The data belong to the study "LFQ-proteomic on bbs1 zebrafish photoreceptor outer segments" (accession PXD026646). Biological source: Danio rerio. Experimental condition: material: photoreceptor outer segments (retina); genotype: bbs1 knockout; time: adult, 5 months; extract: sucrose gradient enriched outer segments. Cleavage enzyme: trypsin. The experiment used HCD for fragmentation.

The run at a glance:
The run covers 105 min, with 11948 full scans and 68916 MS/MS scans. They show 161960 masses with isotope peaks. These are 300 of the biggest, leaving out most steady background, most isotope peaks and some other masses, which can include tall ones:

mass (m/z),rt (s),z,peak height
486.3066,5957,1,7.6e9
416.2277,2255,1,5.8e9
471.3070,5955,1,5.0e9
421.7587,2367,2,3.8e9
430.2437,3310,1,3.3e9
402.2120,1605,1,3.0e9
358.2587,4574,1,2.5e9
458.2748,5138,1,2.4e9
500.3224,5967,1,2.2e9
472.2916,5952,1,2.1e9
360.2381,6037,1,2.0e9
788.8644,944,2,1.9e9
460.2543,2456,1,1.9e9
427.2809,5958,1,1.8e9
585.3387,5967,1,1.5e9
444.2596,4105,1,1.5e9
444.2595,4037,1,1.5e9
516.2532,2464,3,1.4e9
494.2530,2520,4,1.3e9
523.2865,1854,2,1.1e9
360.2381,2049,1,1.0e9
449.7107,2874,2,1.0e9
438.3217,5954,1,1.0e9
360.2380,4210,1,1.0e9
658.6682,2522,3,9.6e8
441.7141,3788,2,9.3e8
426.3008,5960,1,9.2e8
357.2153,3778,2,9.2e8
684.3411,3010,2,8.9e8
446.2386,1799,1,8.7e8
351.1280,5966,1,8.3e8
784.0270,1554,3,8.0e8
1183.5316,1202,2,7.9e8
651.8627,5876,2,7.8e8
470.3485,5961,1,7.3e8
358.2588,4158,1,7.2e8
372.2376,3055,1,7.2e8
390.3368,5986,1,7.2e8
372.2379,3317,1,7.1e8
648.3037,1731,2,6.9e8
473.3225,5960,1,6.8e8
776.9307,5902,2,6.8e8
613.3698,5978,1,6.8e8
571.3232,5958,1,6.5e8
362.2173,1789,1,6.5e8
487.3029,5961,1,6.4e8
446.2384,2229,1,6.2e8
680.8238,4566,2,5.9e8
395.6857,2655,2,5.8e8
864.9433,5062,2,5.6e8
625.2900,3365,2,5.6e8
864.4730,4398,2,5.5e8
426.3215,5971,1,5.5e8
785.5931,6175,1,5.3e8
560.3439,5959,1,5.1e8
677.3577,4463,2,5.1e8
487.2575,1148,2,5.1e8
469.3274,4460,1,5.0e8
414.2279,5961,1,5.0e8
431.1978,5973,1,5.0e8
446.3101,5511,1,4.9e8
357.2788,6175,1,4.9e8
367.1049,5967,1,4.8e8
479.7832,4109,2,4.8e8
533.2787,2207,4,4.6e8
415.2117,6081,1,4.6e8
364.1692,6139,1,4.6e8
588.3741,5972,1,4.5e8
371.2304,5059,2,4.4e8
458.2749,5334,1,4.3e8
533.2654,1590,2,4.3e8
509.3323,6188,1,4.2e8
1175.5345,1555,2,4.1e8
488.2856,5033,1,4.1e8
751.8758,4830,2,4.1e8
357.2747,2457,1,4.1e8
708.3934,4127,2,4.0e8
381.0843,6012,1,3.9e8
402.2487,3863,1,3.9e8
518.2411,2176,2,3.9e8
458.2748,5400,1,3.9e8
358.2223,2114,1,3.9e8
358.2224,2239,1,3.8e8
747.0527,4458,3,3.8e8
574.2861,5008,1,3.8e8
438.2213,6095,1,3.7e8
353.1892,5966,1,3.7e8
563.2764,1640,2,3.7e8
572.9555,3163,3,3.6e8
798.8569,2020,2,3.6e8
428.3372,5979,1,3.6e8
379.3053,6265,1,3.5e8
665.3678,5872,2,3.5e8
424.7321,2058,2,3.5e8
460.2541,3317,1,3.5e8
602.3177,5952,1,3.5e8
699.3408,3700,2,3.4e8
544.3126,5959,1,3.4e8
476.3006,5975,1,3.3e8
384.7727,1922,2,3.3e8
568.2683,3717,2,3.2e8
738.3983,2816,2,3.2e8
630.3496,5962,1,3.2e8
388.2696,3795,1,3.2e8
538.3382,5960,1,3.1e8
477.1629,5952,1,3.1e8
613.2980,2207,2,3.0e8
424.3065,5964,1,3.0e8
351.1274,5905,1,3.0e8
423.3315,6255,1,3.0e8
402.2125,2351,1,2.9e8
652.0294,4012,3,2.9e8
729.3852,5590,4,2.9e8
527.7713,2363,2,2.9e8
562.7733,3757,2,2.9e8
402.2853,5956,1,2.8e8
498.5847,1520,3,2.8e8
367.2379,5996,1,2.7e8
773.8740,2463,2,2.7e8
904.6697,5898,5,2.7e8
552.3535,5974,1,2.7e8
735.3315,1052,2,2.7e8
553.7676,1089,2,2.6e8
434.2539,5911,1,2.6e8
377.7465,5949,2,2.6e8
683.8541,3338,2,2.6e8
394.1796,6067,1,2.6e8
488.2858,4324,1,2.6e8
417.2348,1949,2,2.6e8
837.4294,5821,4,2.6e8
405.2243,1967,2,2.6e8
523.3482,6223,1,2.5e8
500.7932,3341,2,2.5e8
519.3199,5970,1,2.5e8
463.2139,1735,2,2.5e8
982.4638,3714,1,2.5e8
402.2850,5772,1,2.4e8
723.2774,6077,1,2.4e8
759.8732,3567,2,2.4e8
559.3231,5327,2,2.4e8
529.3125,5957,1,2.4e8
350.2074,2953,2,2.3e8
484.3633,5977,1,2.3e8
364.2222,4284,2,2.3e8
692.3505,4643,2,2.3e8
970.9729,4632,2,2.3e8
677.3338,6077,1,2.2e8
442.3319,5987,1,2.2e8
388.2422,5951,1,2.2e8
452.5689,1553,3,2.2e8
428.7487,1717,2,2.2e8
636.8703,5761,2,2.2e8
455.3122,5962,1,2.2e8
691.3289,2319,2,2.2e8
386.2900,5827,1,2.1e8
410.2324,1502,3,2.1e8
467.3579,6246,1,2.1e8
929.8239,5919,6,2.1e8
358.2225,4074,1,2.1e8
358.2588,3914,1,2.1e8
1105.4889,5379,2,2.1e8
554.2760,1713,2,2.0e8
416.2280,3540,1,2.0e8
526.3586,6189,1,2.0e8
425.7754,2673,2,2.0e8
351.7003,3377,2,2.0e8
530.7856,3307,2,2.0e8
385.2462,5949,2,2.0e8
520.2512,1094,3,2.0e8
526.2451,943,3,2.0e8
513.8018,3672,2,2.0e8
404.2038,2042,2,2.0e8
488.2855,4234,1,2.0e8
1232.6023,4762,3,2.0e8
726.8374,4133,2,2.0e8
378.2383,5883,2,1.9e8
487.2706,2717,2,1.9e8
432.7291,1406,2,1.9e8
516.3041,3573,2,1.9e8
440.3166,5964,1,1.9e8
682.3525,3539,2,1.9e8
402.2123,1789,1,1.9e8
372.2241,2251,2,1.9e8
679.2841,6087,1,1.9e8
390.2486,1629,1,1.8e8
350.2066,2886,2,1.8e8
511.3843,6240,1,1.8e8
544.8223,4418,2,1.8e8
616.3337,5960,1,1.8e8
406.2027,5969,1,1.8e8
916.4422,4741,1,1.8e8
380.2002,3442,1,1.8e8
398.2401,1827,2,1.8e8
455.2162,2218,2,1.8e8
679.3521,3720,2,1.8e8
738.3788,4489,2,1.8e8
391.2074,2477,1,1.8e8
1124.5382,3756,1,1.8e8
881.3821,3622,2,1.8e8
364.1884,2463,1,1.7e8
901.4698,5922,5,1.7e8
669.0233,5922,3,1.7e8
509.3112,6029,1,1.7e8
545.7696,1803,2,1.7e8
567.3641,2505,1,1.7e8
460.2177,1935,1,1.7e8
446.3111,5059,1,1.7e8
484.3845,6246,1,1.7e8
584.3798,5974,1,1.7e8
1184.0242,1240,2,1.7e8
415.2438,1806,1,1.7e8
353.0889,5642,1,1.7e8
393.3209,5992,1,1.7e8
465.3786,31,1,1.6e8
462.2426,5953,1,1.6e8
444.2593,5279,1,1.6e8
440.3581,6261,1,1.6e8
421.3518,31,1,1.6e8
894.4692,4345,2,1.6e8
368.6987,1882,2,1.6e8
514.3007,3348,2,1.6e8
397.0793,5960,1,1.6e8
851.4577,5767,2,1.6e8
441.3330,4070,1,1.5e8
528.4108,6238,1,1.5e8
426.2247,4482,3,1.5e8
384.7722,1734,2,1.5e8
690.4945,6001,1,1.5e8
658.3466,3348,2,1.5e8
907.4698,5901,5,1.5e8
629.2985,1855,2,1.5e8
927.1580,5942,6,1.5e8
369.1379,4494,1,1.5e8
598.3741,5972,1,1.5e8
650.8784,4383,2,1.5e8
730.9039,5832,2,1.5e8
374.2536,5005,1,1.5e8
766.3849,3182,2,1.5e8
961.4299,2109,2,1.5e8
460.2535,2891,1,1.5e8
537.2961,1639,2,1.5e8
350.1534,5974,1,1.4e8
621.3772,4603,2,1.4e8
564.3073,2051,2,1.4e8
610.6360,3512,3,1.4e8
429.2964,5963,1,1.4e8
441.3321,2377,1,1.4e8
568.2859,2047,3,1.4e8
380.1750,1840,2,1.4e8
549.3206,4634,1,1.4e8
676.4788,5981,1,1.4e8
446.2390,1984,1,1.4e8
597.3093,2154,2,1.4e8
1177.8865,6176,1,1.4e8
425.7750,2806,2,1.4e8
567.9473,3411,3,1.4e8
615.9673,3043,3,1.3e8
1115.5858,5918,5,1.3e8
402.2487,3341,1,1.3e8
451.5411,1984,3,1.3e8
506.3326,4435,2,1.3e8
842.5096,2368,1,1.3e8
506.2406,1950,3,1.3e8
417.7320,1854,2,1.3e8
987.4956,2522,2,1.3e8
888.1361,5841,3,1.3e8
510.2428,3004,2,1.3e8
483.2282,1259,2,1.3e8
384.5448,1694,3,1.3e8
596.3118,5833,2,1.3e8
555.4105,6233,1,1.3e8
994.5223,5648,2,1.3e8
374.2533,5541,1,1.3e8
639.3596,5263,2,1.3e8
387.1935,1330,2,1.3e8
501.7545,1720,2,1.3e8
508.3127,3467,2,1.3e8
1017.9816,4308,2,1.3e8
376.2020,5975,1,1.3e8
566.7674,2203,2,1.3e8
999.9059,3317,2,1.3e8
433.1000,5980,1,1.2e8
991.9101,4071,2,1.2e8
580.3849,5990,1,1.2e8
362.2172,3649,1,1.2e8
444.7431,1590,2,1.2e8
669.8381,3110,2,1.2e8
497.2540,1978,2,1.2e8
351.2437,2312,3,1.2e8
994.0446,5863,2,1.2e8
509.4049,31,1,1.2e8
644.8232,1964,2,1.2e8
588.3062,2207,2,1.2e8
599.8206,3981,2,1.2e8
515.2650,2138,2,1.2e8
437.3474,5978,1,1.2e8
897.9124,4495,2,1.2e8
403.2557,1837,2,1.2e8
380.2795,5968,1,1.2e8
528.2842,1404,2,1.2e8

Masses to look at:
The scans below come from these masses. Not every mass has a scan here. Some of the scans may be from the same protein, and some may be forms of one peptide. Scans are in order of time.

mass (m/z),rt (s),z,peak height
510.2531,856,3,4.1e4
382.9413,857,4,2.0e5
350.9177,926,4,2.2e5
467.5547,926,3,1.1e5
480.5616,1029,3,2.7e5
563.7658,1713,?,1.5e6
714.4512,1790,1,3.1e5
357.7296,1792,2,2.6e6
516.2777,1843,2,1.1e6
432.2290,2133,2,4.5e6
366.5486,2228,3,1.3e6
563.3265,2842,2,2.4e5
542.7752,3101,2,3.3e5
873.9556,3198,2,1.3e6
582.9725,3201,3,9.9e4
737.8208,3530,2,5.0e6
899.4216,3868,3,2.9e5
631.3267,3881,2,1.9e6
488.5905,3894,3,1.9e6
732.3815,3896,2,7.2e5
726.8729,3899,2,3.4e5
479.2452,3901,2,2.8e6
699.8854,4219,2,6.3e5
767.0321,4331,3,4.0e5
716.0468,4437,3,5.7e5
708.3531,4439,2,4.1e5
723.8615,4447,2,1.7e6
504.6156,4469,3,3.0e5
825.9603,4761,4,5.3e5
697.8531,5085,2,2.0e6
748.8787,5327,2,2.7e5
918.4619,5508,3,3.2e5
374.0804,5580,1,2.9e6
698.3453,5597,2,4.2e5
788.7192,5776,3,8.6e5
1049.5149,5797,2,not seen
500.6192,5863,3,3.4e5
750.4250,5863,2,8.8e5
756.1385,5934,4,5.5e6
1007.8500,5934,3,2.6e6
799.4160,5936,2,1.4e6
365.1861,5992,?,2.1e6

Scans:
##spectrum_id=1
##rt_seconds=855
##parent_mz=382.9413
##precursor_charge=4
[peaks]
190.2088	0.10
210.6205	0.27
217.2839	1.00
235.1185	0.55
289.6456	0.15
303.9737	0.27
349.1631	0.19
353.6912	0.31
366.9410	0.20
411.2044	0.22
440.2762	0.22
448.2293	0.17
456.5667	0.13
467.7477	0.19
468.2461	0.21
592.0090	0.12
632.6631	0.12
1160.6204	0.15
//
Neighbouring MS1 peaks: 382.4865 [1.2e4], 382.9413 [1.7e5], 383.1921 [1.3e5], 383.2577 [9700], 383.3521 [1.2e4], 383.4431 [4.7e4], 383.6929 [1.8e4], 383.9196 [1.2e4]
Proposed peptides:
1. PHNVM(+15.99)IDHEHRK | confident
Fragment matches:
mz,ion
235.12,b2+
349.16,b3+
353.69,y5++
366.94,precursor-CH4SO++++
411.20,y6++
440.28,y3+
448.23,b4+
467.75,y7++
468.25,y7++ isotope

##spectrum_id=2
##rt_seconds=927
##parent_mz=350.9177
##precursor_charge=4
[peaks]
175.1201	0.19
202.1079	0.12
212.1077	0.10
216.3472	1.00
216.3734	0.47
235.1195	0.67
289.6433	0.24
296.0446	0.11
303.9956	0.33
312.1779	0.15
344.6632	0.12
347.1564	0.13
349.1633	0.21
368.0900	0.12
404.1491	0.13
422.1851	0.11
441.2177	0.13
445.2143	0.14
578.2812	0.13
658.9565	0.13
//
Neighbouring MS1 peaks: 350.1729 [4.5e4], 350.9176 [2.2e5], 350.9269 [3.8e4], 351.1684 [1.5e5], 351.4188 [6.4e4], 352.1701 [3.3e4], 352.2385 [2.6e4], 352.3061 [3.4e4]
Compared with scan 1, this peptide measures about 128.09 Da lighter. Shared peaks include scan 1's b2+ and b3+. Shifted by that mass, divided by the ion's charge: scan 1's y3+ to 312.18 (y2+ here), y5++ to 289.64 (y4++ here), y6++ to 347.16 (y5++ here).
Proposed peptides:
1. PHNVM(+15.99)IDHEHR | confident
Fragment matches:
mz,ion
175.12,y1+
212.11,y3-H2O++
235.12,b2+
289.64,y4++
312.18,y2+
347.16,y5++
349.16,b3+
441.22,y3+
578.28,y4+

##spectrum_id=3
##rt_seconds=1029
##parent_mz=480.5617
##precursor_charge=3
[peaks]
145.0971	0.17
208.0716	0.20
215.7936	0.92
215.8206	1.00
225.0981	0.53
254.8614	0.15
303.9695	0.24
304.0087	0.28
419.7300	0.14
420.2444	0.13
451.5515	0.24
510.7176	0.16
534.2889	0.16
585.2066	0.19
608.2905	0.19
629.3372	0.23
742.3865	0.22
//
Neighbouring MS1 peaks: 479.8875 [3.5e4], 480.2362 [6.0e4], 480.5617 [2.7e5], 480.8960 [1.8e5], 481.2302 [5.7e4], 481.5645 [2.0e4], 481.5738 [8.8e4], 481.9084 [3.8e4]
Proposed peptides:
1. SHC(+57.02)AEIAHNVSSK | fairly confident
Fragment matches:
mz,ion
225.10,b2+
420.24,y4+
451.55,y12+++
510.72,b9++
534.29,y5+
585.21,b5+
608.29,y11++
742.39,y7+

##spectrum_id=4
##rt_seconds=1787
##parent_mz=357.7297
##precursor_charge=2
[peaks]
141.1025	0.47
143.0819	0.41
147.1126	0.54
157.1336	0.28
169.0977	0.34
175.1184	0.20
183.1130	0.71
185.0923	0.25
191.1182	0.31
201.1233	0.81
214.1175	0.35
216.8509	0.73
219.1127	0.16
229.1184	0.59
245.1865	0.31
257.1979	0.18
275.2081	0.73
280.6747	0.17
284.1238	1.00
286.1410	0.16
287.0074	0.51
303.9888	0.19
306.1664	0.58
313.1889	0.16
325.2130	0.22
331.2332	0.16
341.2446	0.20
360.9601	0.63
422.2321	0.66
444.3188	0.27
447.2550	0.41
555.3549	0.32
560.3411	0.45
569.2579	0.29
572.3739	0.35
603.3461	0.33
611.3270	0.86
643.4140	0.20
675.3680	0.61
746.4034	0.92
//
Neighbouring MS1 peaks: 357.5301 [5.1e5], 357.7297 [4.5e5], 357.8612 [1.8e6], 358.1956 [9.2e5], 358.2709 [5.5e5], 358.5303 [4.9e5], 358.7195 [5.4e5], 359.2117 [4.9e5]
Proposed peptides:
1. AAQLAIK | fairly confident
Fragment matches:
mz,ion
143.08,b2+
147.11,y1+
331.23,y3+
444.32,y4+
555.35,y5-NH3+
572.37,y5+
643.41,y6+

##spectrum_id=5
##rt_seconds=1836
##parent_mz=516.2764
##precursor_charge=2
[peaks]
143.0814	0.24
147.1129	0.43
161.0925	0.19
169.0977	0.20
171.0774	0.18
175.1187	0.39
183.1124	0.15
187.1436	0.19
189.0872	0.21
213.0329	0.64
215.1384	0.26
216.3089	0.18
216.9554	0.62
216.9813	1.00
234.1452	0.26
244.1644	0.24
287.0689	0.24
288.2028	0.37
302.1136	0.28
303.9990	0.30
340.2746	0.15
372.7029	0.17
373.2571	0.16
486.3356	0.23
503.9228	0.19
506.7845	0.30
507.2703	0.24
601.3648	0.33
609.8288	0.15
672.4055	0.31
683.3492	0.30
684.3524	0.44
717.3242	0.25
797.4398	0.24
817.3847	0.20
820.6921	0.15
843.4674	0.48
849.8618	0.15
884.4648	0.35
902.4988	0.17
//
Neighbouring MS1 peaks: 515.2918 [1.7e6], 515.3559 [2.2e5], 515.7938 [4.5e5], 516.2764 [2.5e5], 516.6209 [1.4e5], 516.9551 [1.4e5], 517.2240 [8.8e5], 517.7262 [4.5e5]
Proposed peptides:
1. STGNADIVVR | fairly confident
Fragment matches:
mz,ion
161.09,a2+
171.08,b2-H2O+
175.12,y1+
189.09,b2+
373.26,y3+
486.34,y4+
507.27,precursor-H2O++
601.36,y5+
672.41,y6+
843.47,y8+

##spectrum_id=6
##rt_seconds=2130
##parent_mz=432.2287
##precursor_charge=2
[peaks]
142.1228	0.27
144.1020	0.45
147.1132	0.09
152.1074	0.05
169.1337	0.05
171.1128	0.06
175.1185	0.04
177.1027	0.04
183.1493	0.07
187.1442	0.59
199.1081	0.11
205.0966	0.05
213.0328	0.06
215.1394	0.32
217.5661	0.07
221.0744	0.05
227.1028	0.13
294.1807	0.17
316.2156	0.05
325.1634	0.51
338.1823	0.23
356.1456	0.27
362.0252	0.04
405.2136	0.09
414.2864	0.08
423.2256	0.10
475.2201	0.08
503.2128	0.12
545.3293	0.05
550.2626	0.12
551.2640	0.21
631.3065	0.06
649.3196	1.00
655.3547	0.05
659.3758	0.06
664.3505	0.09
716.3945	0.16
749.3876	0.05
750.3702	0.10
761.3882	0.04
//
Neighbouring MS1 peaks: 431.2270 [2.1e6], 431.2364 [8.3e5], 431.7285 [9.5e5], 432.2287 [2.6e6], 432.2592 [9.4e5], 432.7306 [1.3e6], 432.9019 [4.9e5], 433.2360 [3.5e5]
Proposed peptides:
1. ITPEEFK | confident
Fragment matches:
mz,ion
147.11,y1+
171.11,internal TP-CO
187.14,a2+
199.11,internal TP
215.14,b2+
227.10,internal PE
294.18,y2+
325.16,y5++
356.15,internal PEE
405.21,y3-H2O+
423.23,y3+
503.21,internal PEEF
631.31,y5-H2O+
649.32,y5+
750.37,y6+

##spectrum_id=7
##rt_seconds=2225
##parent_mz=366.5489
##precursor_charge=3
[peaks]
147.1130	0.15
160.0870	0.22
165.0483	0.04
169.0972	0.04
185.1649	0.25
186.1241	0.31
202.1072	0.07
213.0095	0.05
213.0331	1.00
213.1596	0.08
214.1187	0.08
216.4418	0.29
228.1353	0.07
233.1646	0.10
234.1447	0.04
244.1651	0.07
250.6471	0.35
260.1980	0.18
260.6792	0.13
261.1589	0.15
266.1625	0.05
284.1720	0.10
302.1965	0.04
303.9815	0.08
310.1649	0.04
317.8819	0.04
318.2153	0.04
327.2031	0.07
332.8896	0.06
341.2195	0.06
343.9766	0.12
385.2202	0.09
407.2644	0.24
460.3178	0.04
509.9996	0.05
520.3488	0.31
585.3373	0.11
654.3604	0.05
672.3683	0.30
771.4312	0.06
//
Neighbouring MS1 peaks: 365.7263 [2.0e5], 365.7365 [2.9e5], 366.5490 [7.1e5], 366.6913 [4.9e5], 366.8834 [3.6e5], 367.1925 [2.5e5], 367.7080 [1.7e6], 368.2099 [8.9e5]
Proposed peptides:
1. VINVSSITHK | confident
Fragment matches:
mz,ion
147.11,y1+
185.16,a2+
213.16,b2+
266.16,y2-H2O+
284.17,y2+
327.20,b3+
385.22,y3+
585.34,y5+
654.36,y6-H2O+
672.37,y6+
771.43,y7+

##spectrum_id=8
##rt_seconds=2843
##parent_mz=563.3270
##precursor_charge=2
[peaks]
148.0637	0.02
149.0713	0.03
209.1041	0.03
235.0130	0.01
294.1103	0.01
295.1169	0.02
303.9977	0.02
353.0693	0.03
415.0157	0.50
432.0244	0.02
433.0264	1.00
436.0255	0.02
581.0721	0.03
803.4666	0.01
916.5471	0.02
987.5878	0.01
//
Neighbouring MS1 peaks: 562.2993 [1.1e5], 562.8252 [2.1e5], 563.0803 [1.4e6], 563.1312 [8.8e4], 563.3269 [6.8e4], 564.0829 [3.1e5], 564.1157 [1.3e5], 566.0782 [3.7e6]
Proposed peptides:
1. HALIETALTR via the M+1 peak | leaning
Fragment matches:
mz,ion
209.10,b2+
803.47,y7+
916.55,y8+
987.59,y9+

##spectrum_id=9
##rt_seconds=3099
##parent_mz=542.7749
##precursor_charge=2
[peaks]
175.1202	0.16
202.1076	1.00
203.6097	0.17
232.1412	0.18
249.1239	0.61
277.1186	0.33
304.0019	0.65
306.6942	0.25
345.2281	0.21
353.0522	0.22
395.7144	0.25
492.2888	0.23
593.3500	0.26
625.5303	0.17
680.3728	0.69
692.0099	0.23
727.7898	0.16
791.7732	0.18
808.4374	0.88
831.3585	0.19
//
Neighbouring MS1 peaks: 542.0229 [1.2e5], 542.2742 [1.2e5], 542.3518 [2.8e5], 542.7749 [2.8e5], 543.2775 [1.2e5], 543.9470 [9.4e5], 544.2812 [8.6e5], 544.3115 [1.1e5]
Proposed peptides:
1. FEQSTFLGR | confident
Fragment matches:
mz,ion
175.12,y1+
232.14,y2+
249.12,a2+
277.12,b2+
345.23,y3+
395.71,y7-H2O++
492.29,y4+
593.35,y5+
680.37,y6+
808.44,y7+

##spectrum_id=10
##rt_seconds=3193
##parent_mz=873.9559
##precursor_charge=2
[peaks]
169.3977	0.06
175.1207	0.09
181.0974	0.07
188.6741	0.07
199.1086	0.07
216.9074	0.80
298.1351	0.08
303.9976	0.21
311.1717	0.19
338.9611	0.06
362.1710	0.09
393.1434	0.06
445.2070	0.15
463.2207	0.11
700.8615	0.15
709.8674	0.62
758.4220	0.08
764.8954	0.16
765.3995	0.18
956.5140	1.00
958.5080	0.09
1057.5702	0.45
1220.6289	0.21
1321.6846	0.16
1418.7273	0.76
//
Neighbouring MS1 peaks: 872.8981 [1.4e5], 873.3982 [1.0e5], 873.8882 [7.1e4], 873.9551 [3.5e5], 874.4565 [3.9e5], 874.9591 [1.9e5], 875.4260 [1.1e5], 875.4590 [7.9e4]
Proposed peptides:
1. ISQPTYTPTQQDVLR | confident
Fragment matches:
mz,ion
175.12,y1+
181.10,internal PT-H2O
199.11,internal PT
311.17,b3-H2O+
362.17,internal PTY
463.22,internal PTYT
700.86,y12-H2O++
709.87,y12++
758.42,y6+
764.90,y13-H2O++
765.40,y13-H2O++ isotope
956.51,y8+
1057.57,y9+
1220.63,y10+
1321.68,y11+
1418.73,y12+

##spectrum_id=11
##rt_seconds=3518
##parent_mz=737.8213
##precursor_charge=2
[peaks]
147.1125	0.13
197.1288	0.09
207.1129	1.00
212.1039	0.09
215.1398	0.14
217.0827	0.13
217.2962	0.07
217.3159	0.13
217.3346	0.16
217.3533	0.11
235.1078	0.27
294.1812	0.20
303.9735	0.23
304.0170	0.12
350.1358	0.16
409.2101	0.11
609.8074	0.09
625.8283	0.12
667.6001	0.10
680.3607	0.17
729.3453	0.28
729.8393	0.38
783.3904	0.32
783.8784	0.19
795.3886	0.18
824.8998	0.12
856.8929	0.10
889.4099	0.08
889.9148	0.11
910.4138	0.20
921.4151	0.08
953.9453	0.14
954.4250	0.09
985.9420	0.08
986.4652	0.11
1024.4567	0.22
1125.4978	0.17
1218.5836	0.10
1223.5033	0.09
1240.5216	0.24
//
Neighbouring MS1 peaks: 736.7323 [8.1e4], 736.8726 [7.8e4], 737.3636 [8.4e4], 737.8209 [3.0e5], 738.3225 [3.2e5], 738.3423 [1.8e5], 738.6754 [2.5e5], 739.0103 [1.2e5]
Proposed peptides:
1. SFDTNDDGTLDFK | confident
Fragment matches:
mz,ion
147.11,y1+
197.13,internal TL-H2O
207.11,a2+
215.14,internal TL
217.08,internal DT
235.11,b2+
294.18,y2+
350.14,b3+
409.21,y3+
680.36,y6+
795.39,y7+
910.41,y8+
1024.46,y9+
1125.50,y10+
1223.50,y11-NH3+
1240.52,y11+

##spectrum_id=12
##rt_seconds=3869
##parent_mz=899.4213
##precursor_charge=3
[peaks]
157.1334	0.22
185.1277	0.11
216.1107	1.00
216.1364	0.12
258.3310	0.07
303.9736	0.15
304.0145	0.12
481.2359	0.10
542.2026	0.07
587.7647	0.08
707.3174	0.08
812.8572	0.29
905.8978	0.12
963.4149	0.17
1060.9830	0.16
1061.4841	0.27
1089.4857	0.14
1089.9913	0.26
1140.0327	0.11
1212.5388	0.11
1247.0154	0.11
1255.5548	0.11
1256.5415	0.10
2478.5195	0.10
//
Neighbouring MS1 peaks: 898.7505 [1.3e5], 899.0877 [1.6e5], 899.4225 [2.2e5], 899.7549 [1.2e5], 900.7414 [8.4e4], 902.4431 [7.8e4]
Proposed peptides:
1. ALSSGTGPVNWPDNYGPAERDEAYK via the M+2 peak | fairly confident
Fragment matches:
mz,ion
157.13,a2+
185.13,b2+
812.86,y14++
905.90,y15++
1060.98,y18++
1061.48,y9-NH3+
1089.49,y19++
1089.99,y19++ isotope
1140.03,y20++
1255.55,y23++

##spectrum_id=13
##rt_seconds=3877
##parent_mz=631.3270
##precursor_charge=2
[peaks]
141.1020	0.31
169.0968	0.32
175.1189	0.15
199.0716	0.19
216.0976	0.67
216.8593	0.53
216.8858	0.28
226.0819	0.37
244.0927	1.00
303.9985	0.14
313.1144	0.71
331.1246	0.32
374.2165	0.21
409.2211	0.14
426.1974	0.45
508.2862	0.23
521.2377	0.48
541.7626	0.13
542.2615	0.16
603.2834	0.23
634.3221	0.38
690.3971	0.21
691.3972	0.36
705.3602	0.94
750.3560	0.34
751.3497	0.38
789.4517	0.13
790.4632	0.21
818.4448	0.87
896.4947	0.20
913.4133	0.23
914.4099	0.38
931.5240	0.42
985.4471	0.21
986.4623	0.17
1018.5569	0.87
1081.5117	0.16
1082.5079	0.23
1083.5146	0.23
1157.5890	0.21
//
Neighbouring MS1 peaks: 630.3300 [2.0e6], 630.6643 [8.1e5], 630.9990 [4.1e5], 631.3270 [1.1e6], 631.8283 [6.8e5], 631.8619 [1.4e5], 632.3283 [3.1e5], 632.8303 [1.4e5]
Proposed peptides:
1. NESLIAINMEK | confident
Fragment matches:
mz,ion
216.10,a2+
226.08,b2-H2O+
244.09,b2+
313.11,b3-H2O+
331.12,b3+
426.20,b4-H2O+
521.24,y4+
634.32,y5+
705.36,y6+
818.44,y7+
931.52,y8+
1018.56,y9+

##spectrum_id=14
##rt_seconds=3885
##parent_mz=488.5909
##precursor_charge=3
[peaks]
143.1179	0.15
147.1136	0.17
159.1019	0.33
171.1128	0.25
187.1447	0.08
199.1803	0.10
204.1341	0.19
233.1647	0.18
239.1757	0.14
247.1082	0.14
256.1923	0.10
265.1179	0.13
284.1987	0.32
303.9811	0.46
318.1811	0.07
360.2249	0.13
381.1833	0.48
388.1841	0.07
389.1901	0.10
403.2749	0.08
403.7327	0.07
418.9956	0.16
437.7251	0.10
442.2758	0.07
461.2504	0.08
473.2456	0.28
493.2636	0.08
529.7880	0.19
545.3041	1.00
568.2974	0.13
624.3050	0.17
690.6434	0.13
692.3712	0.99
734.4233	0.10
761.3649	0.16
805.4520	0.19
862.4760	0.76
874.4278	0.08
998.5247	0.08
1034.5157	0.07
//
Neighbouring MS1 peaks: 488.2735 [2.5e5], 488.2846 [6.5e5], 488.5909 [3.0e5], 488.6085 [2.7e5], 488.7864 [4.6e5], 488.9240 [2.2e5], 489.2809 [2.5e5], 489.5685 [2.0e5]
Proposed peptides:
1. EYIIALHMTSTGK | confident
Fragment matches:
mz,ion
147.11,y1+
204.13,y2+
265.12,a2+
381.18,y7++
388.18,b3-H2O+
437.73,y8++
473.25,y9++
493.26,y5+
529.79,y10++
624.31,y6+
761.36,y7+

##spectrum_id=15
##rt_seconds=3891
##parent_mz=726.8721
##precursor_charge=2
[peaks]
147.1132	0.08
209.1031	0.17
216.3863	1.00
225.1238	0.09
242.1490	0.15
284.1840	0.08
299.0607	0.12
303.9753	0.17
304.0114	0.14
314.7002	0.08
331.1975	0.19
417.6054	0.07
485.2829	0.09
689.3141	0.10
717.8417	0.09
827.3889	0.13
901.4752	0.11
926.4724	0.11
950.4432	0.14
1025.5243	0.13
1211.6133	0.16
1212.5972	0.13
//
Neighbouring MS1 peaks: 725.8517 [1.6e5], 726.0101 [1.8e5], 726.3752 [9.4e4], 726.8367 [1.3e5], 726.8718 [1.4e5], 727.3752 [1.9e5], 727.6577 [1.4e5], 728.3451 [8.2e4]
Proposed peptides:
1. LQGEVVAFDYPSK | confident
Fragment matches:
mz,ion
147.11,y1+
225.12,b2-NH3+
242.15,b2+
331.20,y3+
827.39,y7+
926.47,y8+
1025.52,y9+
1211.61,y11+

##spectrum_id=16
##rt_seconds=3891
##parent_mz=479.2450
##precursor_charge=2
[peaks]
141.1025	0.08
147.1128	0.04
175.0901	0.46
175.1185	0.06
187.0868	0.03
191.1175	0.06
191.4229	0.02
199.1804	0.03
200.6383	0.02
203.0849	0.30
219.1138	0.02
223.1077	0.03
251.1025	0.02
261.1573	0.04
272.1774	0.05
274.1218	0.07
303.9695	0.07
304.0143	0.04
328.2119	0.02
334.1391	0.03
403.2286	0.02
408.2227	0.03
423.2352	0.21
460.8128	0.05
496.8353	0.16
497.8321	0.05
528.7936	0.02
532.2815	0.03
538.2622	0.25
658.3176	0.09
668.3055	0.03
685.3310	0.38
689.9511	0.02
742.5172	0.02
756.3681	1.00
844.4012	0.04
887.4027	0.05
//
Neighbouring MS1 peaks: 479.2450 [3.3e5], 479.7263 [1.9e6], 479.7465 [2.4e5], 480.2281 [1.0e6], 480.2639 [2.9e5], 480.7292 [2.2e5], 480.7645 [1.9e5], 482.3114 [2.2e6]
Proposed peptides:
1. LWSYFNK | fairly confident
Fragment matches:
mz,ion
147.11,y1+
261.16,y2+
272.18,a2+
408.22,y3+
658.32,y5+
844.40,y6+

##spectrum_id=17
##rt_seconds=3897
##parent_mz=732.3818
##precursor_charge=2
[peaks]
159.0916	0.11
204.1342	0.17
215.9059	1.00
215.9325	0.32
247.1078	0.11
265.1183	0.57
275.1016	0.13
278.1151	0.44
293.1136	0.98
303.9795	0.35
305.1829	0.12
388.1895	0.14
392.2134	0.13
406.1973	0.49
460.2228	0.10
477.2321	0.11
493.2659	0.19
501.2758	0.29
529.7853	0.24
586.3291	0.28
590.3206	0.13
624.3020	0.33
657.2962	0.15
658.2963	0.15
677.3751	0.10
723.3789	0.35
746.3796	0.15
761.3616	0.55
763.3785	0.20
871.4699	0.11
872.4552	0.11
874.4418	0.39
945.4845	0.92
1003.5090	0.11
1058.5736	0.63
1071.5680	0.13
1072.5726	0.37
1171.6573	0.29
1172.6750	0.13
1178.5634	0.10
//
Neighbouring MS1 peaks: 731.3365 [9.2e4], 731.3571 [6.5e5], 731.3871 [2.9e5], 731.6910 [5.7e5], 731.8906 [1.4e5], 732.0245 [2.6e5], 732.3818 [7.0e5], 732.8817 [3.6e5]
Same neutral mass as scan 14, at another charge and at about the same time. Shared peaks include scan 14's y2+, y5+, y6+, y7+ and y10++.
Proposed peptides:
1. EYIIALHMTSTGK | confident
Fragment matches:
mz,ion
204.13,y2+
265.12,a2+
275.10,b2-H2O+
293.11,b2+
305.18,y3+
388.19,b3-H2O+
392.21,y4+
406.20,b3+
493.27,y5+
501.28,b4-H2O+
529.79,y10++
586.33,y11++
590.32,b5+
624.30,y6+
723.38,precursor-H2O++
761.36,y7+
874.44,y8+
945.48,y9+
1058.57,y10+
1171.66,y11+

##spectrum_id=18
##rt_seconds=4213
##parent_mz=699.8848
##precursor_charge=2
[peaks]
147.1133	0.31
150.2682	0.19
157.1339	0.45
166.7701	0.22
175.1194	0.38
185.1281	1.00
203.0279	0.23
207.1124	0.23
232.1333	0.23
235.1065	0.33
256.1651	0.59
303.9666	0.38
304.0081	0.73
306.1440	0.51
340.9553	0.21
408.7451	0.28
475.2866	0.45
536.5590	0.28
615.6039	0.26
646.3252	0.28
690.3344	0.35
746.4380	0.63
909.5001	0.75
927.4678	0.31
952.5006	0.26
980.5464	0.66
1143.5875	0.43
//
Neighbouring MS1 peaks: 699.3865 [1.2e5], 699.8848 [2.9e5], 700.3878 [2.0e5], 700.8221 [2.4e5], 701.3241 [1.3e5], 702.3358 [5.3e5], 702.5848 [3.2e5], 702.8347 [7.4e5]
Proposed peptides:
1. IAAYAYSAISQIK | confident
Fragment matches:
mz,ion
147.11,y1+
157.13,a2+
185.13,b2+
207.11,internal AY-CO
235.11,internal AY
256.17,b3+
306.14,internal AAY
475.29,y4+
746.44,y7+
909.50,y8+
980.55,y9+

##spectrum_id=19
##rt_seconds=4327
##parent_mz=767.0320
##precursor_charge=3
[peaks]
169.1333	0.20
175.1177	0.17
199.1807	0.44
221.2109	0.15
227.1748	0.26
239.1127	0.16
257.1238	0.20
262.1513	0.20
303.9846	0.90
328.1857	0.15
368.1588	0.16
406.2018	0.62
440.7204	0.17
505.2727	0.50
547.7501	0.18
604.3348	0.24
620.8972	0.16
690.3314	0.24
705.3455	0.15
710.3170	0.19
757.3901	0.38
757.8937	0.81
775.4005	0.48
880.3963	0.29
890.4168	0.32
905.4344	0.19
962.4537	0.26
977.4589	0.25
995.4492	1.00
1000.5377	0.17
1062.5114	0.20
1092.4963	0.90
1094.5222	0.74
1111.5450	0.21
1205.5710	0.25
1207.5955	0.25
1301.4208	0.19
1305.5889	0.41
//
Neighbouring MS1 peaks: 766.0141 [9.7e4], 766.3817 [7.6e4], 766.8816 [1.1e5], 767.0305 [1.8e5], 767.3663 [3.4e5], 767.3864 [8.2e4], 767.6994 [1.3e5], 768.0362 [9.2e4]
Proposed peptides:
1. HNELSEGIDVLDSDGNVVGSSR | confident
Fragment matches:
mz,ion
175.12,y1+
239.11,b4-NH3++
262.15,y2+
328.19,internal IDV
406.20,y4+
440.72,b8++
505.27,y5+
547.75,b10++
604.33,y6+
710.32,b6+
757.39,y8-H2O+
775.40,y8+
890.42,y9+
977.46,y10+
995.45,b9+
1092.50,y11+
1094.52,b10+
1205.57,y12+
1207.60,b11+
1305.59,b12-NH3+

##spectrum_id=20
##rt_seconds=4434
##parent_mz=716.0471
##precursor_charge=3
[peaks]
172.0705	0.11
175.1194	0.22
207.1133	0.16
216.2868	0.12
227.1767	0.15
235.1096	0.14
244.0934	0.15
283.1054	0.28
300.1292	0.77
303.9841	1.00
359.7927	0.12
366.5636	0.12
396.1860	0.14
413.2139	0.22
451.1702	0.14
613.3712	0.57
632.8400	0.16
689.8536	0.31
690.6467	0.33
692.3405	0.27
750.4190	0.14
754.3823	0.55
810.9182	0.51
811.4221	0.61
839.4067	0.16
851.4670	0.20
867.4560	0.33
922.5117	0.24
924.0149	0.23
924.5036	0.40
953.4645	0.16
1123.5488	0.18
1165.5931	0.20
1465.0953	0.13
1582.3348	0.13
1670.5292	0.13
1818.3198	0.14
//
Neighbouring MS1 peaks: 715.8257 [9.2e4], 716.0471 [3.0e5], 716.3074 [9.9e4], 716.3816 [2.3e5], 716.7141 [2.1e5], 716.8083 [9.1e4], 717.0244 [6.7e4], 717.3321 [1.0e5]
Proposed peptides:
1. NGQLLIENVNEATHPELVR | confident
Fragment matches:
mz,ion
172.07,b2+
175.12,y1+
227.18,internal LL
244.09,internal EN
283.11,b3-NH3+
300.13,b3+
396.19,b4-NH3+
413.21,b4+
613.37,y5+
632.84,y11++
689.85,y12++
750.42,y6+
754.38,y13++
810.92,y14++
811.42,y14++ isotope
851.47,y7+
867.46,y15++
922.51,y8+
924.01,y16++
1165.59,y10+

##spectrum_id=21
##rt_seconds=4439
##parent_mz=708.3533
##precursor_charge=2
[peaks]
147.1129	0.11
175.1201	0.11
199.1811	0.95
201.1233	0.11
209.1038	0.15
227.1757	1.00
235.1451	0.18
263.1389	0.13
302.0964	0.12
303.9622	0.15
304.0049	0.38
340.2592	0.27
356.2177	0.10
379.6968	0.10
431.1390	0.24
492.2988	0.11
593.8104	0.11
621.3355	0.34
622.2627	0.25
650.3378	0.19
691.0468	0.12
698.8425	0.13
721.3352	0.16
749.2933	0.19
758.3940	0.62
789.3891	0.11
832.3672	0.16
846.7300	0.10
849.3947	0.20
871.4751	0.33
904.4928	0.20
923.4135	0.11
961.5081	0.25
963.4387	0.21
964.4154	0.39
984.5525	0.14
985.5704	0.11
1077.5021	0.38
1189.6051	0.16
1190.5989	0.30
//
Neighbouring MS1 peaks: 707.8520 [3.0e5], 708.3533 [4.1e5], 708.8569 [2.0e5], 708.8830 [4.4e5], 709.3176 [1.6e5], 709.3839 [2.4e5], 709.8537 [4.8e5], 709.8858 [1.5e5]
Proposed peptides:
1. DGEELLHEVAFR via the M+1 peak | confident
Fragment matches:
mz,ion
175.12,y1+
302.10,b3+
356.22,internal ELL
379.70,y6++
431.14,b4+
492.30,y4+
621.34,y5+
650.34,y11++
698.84,precursor-H2O++
758.39,y6+
871.48,y7+
923.41,b8+
984.55,y8+

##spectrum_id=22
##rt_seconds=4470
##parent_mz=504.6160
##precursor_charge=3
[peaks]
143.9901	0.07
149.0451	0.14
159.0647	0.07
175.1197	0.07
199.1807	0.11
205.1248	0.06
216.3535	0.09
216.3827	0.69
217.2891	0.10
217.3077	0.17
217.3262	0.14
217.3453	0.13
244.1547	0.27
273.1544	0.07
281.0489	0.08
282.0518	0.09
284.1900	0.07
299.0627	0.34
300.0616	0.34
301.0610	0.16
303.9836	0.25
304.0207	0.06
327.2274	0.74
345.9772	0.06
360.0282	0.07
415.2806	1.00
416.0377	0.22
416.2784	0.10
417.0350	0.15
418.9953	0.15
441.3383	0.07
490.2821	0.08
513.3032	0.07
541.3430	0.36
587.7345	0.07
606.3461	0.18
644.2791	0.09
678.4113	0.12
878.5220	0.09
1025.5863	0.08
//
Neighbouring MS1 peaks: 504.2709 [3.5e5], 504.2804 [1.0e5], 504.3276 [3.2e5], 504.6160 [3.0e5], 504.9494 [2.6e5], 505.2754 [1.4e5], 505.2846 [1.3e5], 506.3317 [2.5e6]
Proposed peptides:
1. GSGVSVFSLHPGVIR | fairly confident
Fragment matches:
mz,ion
175.12,y1+
513.30,y9++
541.34,y5+
606.35,y11++
678.41,y6+
878.52,y8+
1025.59,y9+

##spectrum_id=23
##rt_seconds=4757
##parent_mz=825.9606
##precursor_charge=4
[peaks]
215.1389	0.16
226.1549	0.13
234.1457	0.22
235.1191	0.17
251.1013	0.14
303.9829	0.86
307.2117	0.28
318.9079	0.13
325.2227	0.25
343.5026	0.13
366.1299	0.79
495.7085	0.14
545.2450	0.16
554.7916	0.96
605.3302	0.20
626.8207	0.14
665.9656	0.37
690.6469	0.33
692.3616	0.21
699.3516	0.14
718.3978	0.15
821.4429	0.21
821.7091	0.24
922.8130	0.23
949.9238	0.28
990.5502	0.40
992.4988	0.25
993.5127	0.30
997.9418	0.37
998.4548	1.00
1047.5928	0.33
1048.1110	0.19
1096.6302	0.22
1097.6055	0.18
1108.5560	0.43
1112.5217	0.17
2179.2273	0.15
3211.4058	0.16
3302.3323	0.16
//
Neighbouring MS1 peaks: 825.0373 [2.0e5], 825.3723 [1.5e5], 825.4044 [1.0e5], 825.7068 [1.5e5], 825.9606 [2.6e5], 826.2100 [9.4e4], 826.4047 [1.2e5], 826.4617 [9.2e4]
Proposed peptides:
1. KPVPLPSLTSQPHQVLAADLVPHADVQQVSK via the M+1 peak | tentative
Fragment matches:
mz,ion
226.15,b2+
234.15,y2+
307.21,b3-H2O+
325.22,b3+
554.79,y10++
821.44,precursor-NH3++++
990.55,b19++
993.51,y9-H2O+
1096.63,b21++
1108.56,y10+

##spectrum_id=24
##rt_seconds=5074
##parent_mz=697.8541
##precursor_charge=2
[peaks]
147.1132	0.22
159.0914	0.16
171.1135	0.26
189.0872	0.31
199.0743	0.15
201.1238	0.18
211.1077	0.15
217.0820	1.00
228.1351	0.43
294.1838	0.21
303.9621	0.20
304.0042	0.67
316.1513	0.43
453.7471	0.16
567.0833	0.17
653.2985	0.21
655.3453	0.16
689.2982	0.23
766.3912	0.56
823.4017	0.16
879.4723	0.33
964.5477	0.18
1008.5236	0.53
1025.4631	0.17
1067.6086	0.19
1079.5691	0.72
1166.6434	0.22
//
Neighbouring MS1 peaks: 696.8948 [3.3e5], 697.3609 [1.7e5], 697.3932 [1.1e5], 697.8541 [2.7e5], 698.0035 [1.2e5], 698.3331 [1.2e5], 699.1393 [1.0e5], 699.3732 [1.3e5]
Proposed peptides:
1. SEVAEIC(+57.02)QAIFK | confident
Fragment matches:
mz,ion
147.11,y1+
171.11,internal VA
189.09,a2+
199.07,b2-H2O+
217.08,b2+
294.18,y2+
316.15,b3+
766.39,y6+
879.47,y7+
1008.52,y8+
1079.57,y9+

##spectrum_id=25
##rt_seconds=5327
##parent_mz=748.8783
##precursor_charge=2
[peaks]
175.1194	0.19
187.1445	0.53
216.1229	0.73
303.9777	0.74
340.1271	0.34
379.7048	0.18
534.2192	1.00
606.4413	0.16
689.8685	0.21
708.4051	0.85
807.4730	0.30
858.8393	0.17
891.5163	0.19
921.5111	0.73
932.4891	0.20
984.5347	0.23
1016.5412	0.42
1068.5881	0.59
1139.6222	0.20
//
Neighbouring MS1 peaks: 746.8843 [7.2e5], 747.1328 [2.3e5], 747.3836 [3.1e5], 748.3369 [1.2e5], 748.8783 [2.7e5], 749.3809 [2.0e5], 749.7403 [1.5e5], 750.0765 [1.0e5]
Proposed peptides:
1. ENNAFNVSSFVLR | confident
Fragment matches:
mz,ion
175.12,y1+
340.13,b3-H2O+
708.41,y6+
807.47,y7+
921.51,y8+
1068.59,y9+
1139.62,y10+

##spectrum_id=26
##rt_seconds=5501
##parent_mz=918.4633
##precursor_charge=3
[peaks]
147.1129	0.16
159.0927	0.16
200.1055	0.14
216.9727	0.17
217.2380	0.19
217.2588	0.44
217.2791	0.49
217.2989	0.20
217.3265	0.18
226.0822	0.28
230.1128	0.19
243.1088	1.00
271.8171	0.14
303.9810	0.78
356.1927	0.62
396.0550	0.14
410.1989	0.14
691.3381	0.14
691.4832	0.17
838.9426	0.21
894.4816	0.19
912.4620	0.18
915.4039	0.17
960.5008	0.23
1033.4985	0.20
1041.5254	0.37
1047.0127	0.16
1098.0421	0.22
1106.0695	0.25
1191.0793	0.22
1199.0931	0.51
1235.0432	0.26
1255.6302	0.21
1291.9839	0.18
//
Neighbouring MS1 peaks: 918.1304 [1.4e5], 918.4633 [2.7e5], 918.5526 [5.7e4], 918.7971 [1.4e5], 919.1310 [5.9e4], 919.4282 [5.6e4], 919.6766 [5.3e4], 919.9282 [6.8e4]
Proposed peptides:
1. NQLWEYNQSGPAIHQELQELGGLK via the M+1 peak | fairly confident
Fragment matches:
mz,ion
147.11,y1+
159.09,immonium W
226.08,b2-NH3+
243.11,b2+
356.19,b3+
838.94,y16++
894.48,y17-NH3++
912.46,precursor-NH3+++
1041.53,y19++
1106.07,y20++
1199.09,y21++
1255.63,y22++

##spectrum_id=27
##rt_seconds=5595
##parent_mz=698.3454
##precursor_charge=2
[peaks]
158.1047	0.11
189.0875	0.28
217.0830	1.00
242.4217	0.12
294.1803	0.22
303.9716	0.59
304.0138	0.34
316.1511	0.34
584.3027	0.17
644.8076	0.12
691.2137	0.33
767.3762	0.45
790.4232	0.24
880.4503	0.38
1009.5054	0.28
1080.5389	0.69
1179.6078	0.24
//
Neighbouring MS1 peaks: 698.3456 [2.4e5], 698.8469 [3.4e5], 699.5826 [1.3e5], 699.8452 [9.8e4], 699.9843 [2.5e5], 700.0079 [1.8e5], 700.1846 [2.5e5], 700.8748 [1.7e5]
Against scan 24, this peptide measures about 0.98 Da heavier. Shared peaks include that scan's b2+, b3+ and y2+. Moved by the same mass: scan 24's y6+ to 767.38, y7+ to 880.45, y8+ to 1009.51, y9+ to 1080.54.
Proposed peptides:
1. SEVAEIC(+57.02)Q(+0.98)AIFK | fairly confident
Fragment matches:
mz,ion
189.09,a2+
217.08,b2+
294.18,y2+
316.15,b3+
767.38,y6+
880.45,y7+
1009.51,y8+
1080.54,y9+
1179.61,y10+

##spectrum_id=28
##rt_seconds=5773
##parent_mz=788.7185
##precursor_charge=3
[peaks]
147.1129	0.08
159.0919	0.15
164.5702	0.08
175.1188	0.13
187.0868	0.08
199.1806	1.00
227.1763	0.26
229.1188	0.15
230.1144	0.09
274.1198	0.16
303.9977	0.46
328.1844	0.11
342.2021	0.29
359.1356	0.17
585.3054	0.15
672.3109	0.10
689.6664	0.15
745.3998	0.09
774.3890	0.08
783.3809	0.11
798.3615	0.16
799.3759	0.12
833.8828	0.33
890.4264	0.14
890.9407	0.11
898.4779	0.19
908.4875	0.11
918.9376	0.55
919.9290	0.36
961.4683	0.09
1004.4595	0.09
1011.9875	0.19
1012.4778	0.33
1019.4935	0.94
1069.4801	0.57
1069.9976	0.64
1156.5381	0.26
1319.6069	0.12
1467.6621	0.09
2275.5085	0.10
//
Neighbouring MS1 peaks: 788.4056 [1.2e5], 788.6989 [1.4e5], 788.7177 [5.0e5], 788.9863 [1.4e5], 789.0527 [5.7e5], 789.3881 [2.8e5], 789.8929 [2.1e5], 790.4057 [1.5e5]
Proposed peptides:
1. LIDWGLAEFYHPNQEYNVR | confident
Fragment matches:
mz,ion
159.09,immonium W
175.12,y1+
199.18,a2+
227.18,b2+
229.12,internal ID
342.20,b3+
359.14,internal DWG
585.31,b5+
798.36,y12++
833.88,y13++
890.43,y14++
898.48,b8+
918.94,y15++
1011.99,y16++
1019.49,y8+
1069.48,y17++
1156.54,y9+
1319.61,y10+

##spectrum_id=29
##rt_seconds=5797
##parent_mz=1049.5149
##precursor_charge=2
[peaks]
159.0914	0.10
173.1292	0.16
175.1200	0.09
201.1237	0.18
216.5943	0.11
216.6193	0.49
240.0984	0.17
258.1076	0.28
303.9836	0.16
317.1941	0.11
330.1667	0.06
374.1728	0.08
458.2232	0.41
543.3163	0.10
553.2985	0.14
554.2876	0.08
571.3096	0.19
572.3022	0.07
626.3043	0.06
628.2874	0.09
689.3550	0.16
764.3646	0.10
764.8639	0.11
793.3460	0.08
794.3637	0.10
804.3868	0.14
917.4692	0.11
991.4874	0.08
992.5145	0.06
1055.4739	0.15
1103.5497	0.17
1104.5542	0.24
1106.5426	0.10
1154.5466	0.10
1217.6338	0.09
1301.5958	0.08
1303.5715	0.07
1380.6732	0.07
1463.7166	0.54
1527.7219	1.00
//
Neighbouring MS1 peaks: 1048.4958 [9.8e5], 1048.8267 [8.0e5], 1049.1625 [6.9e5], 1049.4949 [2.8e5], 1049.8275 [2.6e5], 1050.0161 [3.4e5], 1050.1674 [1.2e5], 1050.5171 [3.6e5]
Proposed peptides:
1. TVEQIPEFVSFEM(+15.99)IDAAR | confident
Fragment matches:
mz,ion
173.13,a2+
175.12,y1+
201.12,b2+
240.10,internal EQ-H2O
258.11,internal EQ
317.19,y3+
330.17,b3+
374.17,internal PEF
458.22,b4+
543.32,a5+
553.30,b5-H2O+
554.29,b5-NH3+
571.31,b5+
764.36,y13++
764.86,y13++ isotope
991.49,y9-CH4SO+
1055.47,y9+
1154.55,y10+
1463.72,y13-CH4SO+
1527.72,y13+

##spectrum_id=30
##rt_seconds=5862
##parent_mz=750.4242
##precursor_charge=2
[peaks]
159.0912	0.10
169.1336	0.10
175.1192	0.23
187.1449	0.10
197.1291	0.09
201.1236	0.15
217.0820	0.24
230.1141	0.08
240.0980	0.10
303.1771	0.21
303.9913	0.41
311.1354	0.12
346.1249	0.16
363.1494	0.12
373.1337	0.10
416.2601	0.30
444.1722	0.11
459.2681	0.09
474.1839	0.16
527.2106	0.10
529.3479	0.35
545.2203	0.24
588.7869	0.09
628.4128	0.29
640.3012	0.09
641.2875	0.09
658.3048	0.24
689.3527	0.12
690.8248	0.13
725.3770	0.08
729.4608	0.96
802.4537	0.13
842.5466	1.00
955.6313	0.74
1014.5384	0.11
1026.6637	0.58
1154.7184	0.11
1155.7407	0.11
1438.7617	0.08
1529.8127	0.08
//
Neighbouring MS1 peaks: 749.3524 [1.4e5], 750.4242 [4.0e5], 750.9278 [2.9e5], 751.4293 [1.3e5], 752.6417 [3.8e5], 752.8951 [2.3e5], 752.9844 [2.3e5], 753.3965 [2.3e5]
Proposed peptides:
1. TDEQALLTVILQR | confident
Fragment matches:
mz,ion
175.12,y1+
201.12,internal TV
217.08,b2+
303.18,y2+
346.12,b3+
373.13,internal DEQ
416.26,y3+
444.17,internal DEQA
474.18,b4+
527.21,b5-H2O+
529.35,y4+
545.22,b5+
628.41,y5+
658.30,b6+
729.46,y6+
842.55,y7+
955.63,y8+
1026.66,y9+
1154.72,y10+

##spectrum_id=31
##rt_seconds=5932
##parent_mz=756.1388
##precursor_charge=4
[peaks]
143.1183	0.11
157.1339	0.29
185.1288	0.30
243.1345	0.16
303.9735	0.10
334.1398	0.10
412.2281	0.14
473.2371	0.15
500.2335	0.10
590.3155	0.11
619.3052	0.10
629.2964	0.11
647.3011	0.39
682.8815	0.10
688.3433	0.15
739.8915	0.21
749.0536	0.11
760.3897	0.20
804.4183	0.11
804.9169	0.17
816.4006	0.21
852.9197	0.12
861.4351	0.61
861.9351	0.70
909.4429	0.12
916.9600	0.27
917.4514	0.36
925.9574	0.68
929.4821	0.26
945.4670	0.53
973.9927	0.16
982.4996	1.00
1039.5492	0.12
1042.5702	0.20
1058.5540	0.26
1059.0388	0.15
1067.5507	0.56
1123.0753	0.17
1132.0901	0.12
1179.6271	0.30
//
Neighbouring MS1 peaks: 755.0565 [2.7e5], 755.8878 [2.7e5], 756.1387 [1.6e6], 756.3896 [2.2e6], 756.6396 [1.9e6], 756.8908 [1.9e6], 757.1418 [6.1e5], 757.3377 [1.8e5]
Proposed peptides:
1. LAEGEFIQGILENEDAIHLIQFEHQK | confident
Fragment matches:
mz,ion
157.13,a2+
185.13,b2+
243.13,internal LE
334.14,internal GEF
412.23,y3+
500.23,b5+
590.32,y9++
619.31,a6+
629.30,b6-H2O+
647.30,b6+
688.34,y5+
739.89,y12++
760.39,b7+
804.42,y13++
804.92,y13++ isotope
816.40,y6+
852.92,y14-NH3++
861.44,y14++
861.94,y14++ isotope
916.96,y15-H2O++
917.45,y15-NH3++
925.96,y15++
929.48,y7+
945.47,b9+
973.99,y16-NH3++
982.50,y16++
1042.57,y8+
1058.55,b10+
1059.04,y18-NH3++
1067.55,y18++
1123.08,y19-NH3++
1179.63,y9+

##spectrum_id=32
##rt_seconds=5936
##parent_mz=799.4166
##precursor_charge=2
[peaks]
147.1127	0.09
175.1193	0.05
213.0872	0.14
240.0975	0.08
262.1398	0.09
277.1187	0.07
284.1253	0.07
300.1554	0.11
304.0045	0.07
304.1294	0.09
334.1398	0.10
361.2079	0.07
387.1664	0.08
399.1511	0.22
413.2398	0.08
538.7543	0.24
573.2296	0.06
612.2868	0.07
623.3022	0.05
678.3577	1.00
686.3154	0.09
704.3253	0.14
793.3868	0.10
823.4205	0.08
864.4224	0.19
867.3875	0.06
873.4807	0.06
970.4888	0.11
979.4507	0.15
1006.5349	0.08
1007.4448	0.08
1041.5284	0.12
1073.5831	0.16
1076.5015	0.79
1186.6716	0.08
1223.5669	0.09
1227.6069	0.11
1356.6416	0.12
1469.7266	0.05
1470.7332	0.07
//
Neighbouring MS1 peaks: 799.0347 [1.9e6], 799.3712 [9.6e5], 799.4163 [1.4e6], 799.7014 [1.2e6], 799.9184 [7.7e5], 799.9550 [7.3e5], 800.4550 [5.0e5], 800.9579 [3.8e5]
Proposed peptides:
1. KLEWAFSLFDVDK | confident
Fragment matches:
mz,ion
147.11,y1+
262.14,y2+
361.21,y3+
623.30,y5+
823.42,y7+
970.49,y8+
1041.53,y9+
1227.61,y10+
1356.64,y11+
1469.73,y12+
1470.73,y12+ isotope
Probable co-eluting peptide: EQFEGIYASFFPDADPTAYAR, charge 3, m/z 799.04; its peaks: y1+ 175.12, y6+ 678.36, b6+ 704.33, y7+ 793.39, y8+ 864.42, b7+ 867.39, y9+ 979.45, y10+ 1076.50, y11+ 1223.57

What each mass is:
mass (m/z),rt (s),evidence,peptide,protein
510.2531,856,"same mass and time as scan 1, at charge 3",PHNVM(+15.99)IDHEHRK,ck2a1
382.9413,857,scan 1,PHNVM(+15.99)IDHEHRK,ck2a1
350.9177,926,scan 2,PHNVM(+15.99)IDHEHR,ck2a1
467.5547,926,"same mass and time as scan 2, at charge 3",PHNVM(+15.99)IDHEHR,ck2a1
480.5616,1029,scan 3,SHC(+57.02)AEIAHNVSSK,rpl32
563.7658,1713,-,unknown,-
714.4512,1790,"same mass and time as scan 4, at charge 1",AAQLAIK,rpl32
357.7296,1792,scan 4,AAQLAIK,rpl32
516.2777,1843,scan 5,STGNADIVVR,Retinol-DH_like_SDR_c domain-containing protein isoform X1 (A0AC58HZ16)
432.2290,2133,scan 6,ITPEEFK,rcvrn2
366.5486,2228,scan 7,VINVSSITHK,Retinol-DH_like_SDR_c domain-containing protein isoform X1 (A0AC58HZ16)
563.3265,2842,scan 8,HALIETALTR via the M+1 peak (uncertain),"sfxn5b, if the peptide is right"
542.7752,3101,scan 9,FEQSTFLGR,sfxn5b
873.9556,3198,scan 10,ISQPTYTPTQQDVLR,gnai3
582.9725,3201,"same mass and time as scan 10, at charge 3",ISQPTYTPTQQDVLR,gnai3
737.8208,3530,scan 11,SFDTNDDGTLDFK,rcvrn2
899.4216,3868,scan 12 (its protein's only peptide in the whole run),ALSSGTGPVNWPDNYGPAERDEAYK via the M+2 peak,adprh (rests on one peptide)
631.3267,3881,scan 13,NESLIAINMEK,fam162a
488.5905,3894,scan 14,EYIIALHMTSTGK,rcvrn2
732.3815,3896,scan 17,EYIIALHMTSTGK,rcvrn2
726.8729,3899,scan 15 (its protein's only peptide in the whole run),LQGEVVAFDYPSK,lsm12a (or a close relative) (rests on one peptide)
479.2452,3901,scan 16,LWSYFNK,rcvrn2
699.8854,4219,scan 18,IAAYAYSAISQIK,lamtor1
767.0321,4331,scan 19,HNELSEGIDVLDSDGNVVGSSR,sfxn5b
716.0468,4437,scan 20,NGQLLIENVNEATHPELVR,abhd8b
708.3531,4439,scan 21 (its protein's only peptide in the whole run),DGEELLHEVAFR via the M+1 peak,adprh (rests on one peptide)
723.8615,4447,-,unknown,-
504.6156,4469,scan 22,GSGVSVFSLHPGVIR,Retinol-DH_like_SDR_c domain-containing protein isoform X1 (A0AC58HZ16)
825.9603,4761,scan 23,KPVPLPSLTSQPHQVLAADLVPHADVQQVSK via the M+1 peak (uncertain),"lamtor1, if the peptide is right"
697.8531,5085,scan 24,SEVAEIC(+57.02)QAIFK,rcvrn2
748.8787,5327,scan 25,ENNAFNVSSFVLR,abhd8b
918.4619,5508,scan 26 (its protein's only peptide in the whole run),NQLWEYNQSGPAIHQELQELGGLK via the M+1 peak,adprh (rests on one peptide)
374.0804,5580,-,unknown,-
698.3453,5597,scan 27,SEVAEIC(+57.02)Q(+0.98)AIFK,rcvrn2
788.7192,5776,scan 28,LIDWGLAEFYHPNQEYNVR,a variant or close relative of ck2a1
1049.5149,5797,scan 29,TVEQIPEFVSFEM(+15.99)IDAAR,fam162a
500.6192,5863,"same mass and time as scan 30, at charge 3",TDEQALLTVILQR,lamtor1
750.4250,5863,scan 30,TDEQALLTVILQR,lamtor1
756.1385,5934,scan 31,LAEGEFIQGILENEDAIHLIQFEHQK,rcvrn2
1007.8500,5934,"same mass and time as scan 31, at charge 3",LAEGEFIQGILENEDAIHLIQFEHQK,rcvrn2
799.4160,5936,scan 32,KLEWAFSLFDVDK,rcvrn2
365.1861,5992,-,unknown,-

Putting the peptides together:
- Scans 1, 2 and 28: 3 peptides of non-specific serine/threonine protein kinase (ck2a1, A0A8M2B6B1) or of its close relatives.
- Scans 3 and 4: 2 peptides of 60S ribosomal protein L32 (rpl32, Q24JV1). These scans cover residues 94-106 and 115-121 of its 135 residues.
- Scans 5, 7 and 22: 3 peptides of Retinol-DH_like_SDR_c domain-containing protein isoform X1 (zgc:153441, A0AC58HZ16). These scans cover residues 101-110, 185-194 and 236-250 of its 338 residues.
- Scans 6, 11, 14, 16, 17, 24, 27, 31 and 32: 7 peptides of Recoverin (rcvrn2, Q6PC38). These scans cover residues 44-50, 72-97, 101-113, 120-131, 155-161 and 167-192 of its 193 residues.
- Scans 9 and 19: 2 peptides of Sidoreflexin (sfxn5b, Q4KM09). These scans cover residues 17-25 and 206-227 of its 325 residues. Scan 8 may belong here too.
- Scans 12, 21 and 26: 3 peptides of ADP-ribosylarginine hydrolase (adprh, Q6DBR3). These scans cover residues 25-48, 78-89 and 239-263 of its 353 residues.
- Scans 13 and 29: 2 peptides of Family with sequence similarity 162 member A (fam162a, F1QIC6). These scans cover residues 74-91 and 124-134 of its 156 residues.
- Scans 18 and 30: 2 peptides of Ragulator complex protein LAMTOR1 (lamtor1, E7FBZ6). These scans cover residues 48-60 and 134-146 of its 160 residues. Scan 23 may belong here too.
- Scans 20 and 25: 2 peptides of Protein ABHD8 (abhd8b, A0AC58GRN4). These scans cover residues 78-96 and 321-333 of its 482 residues.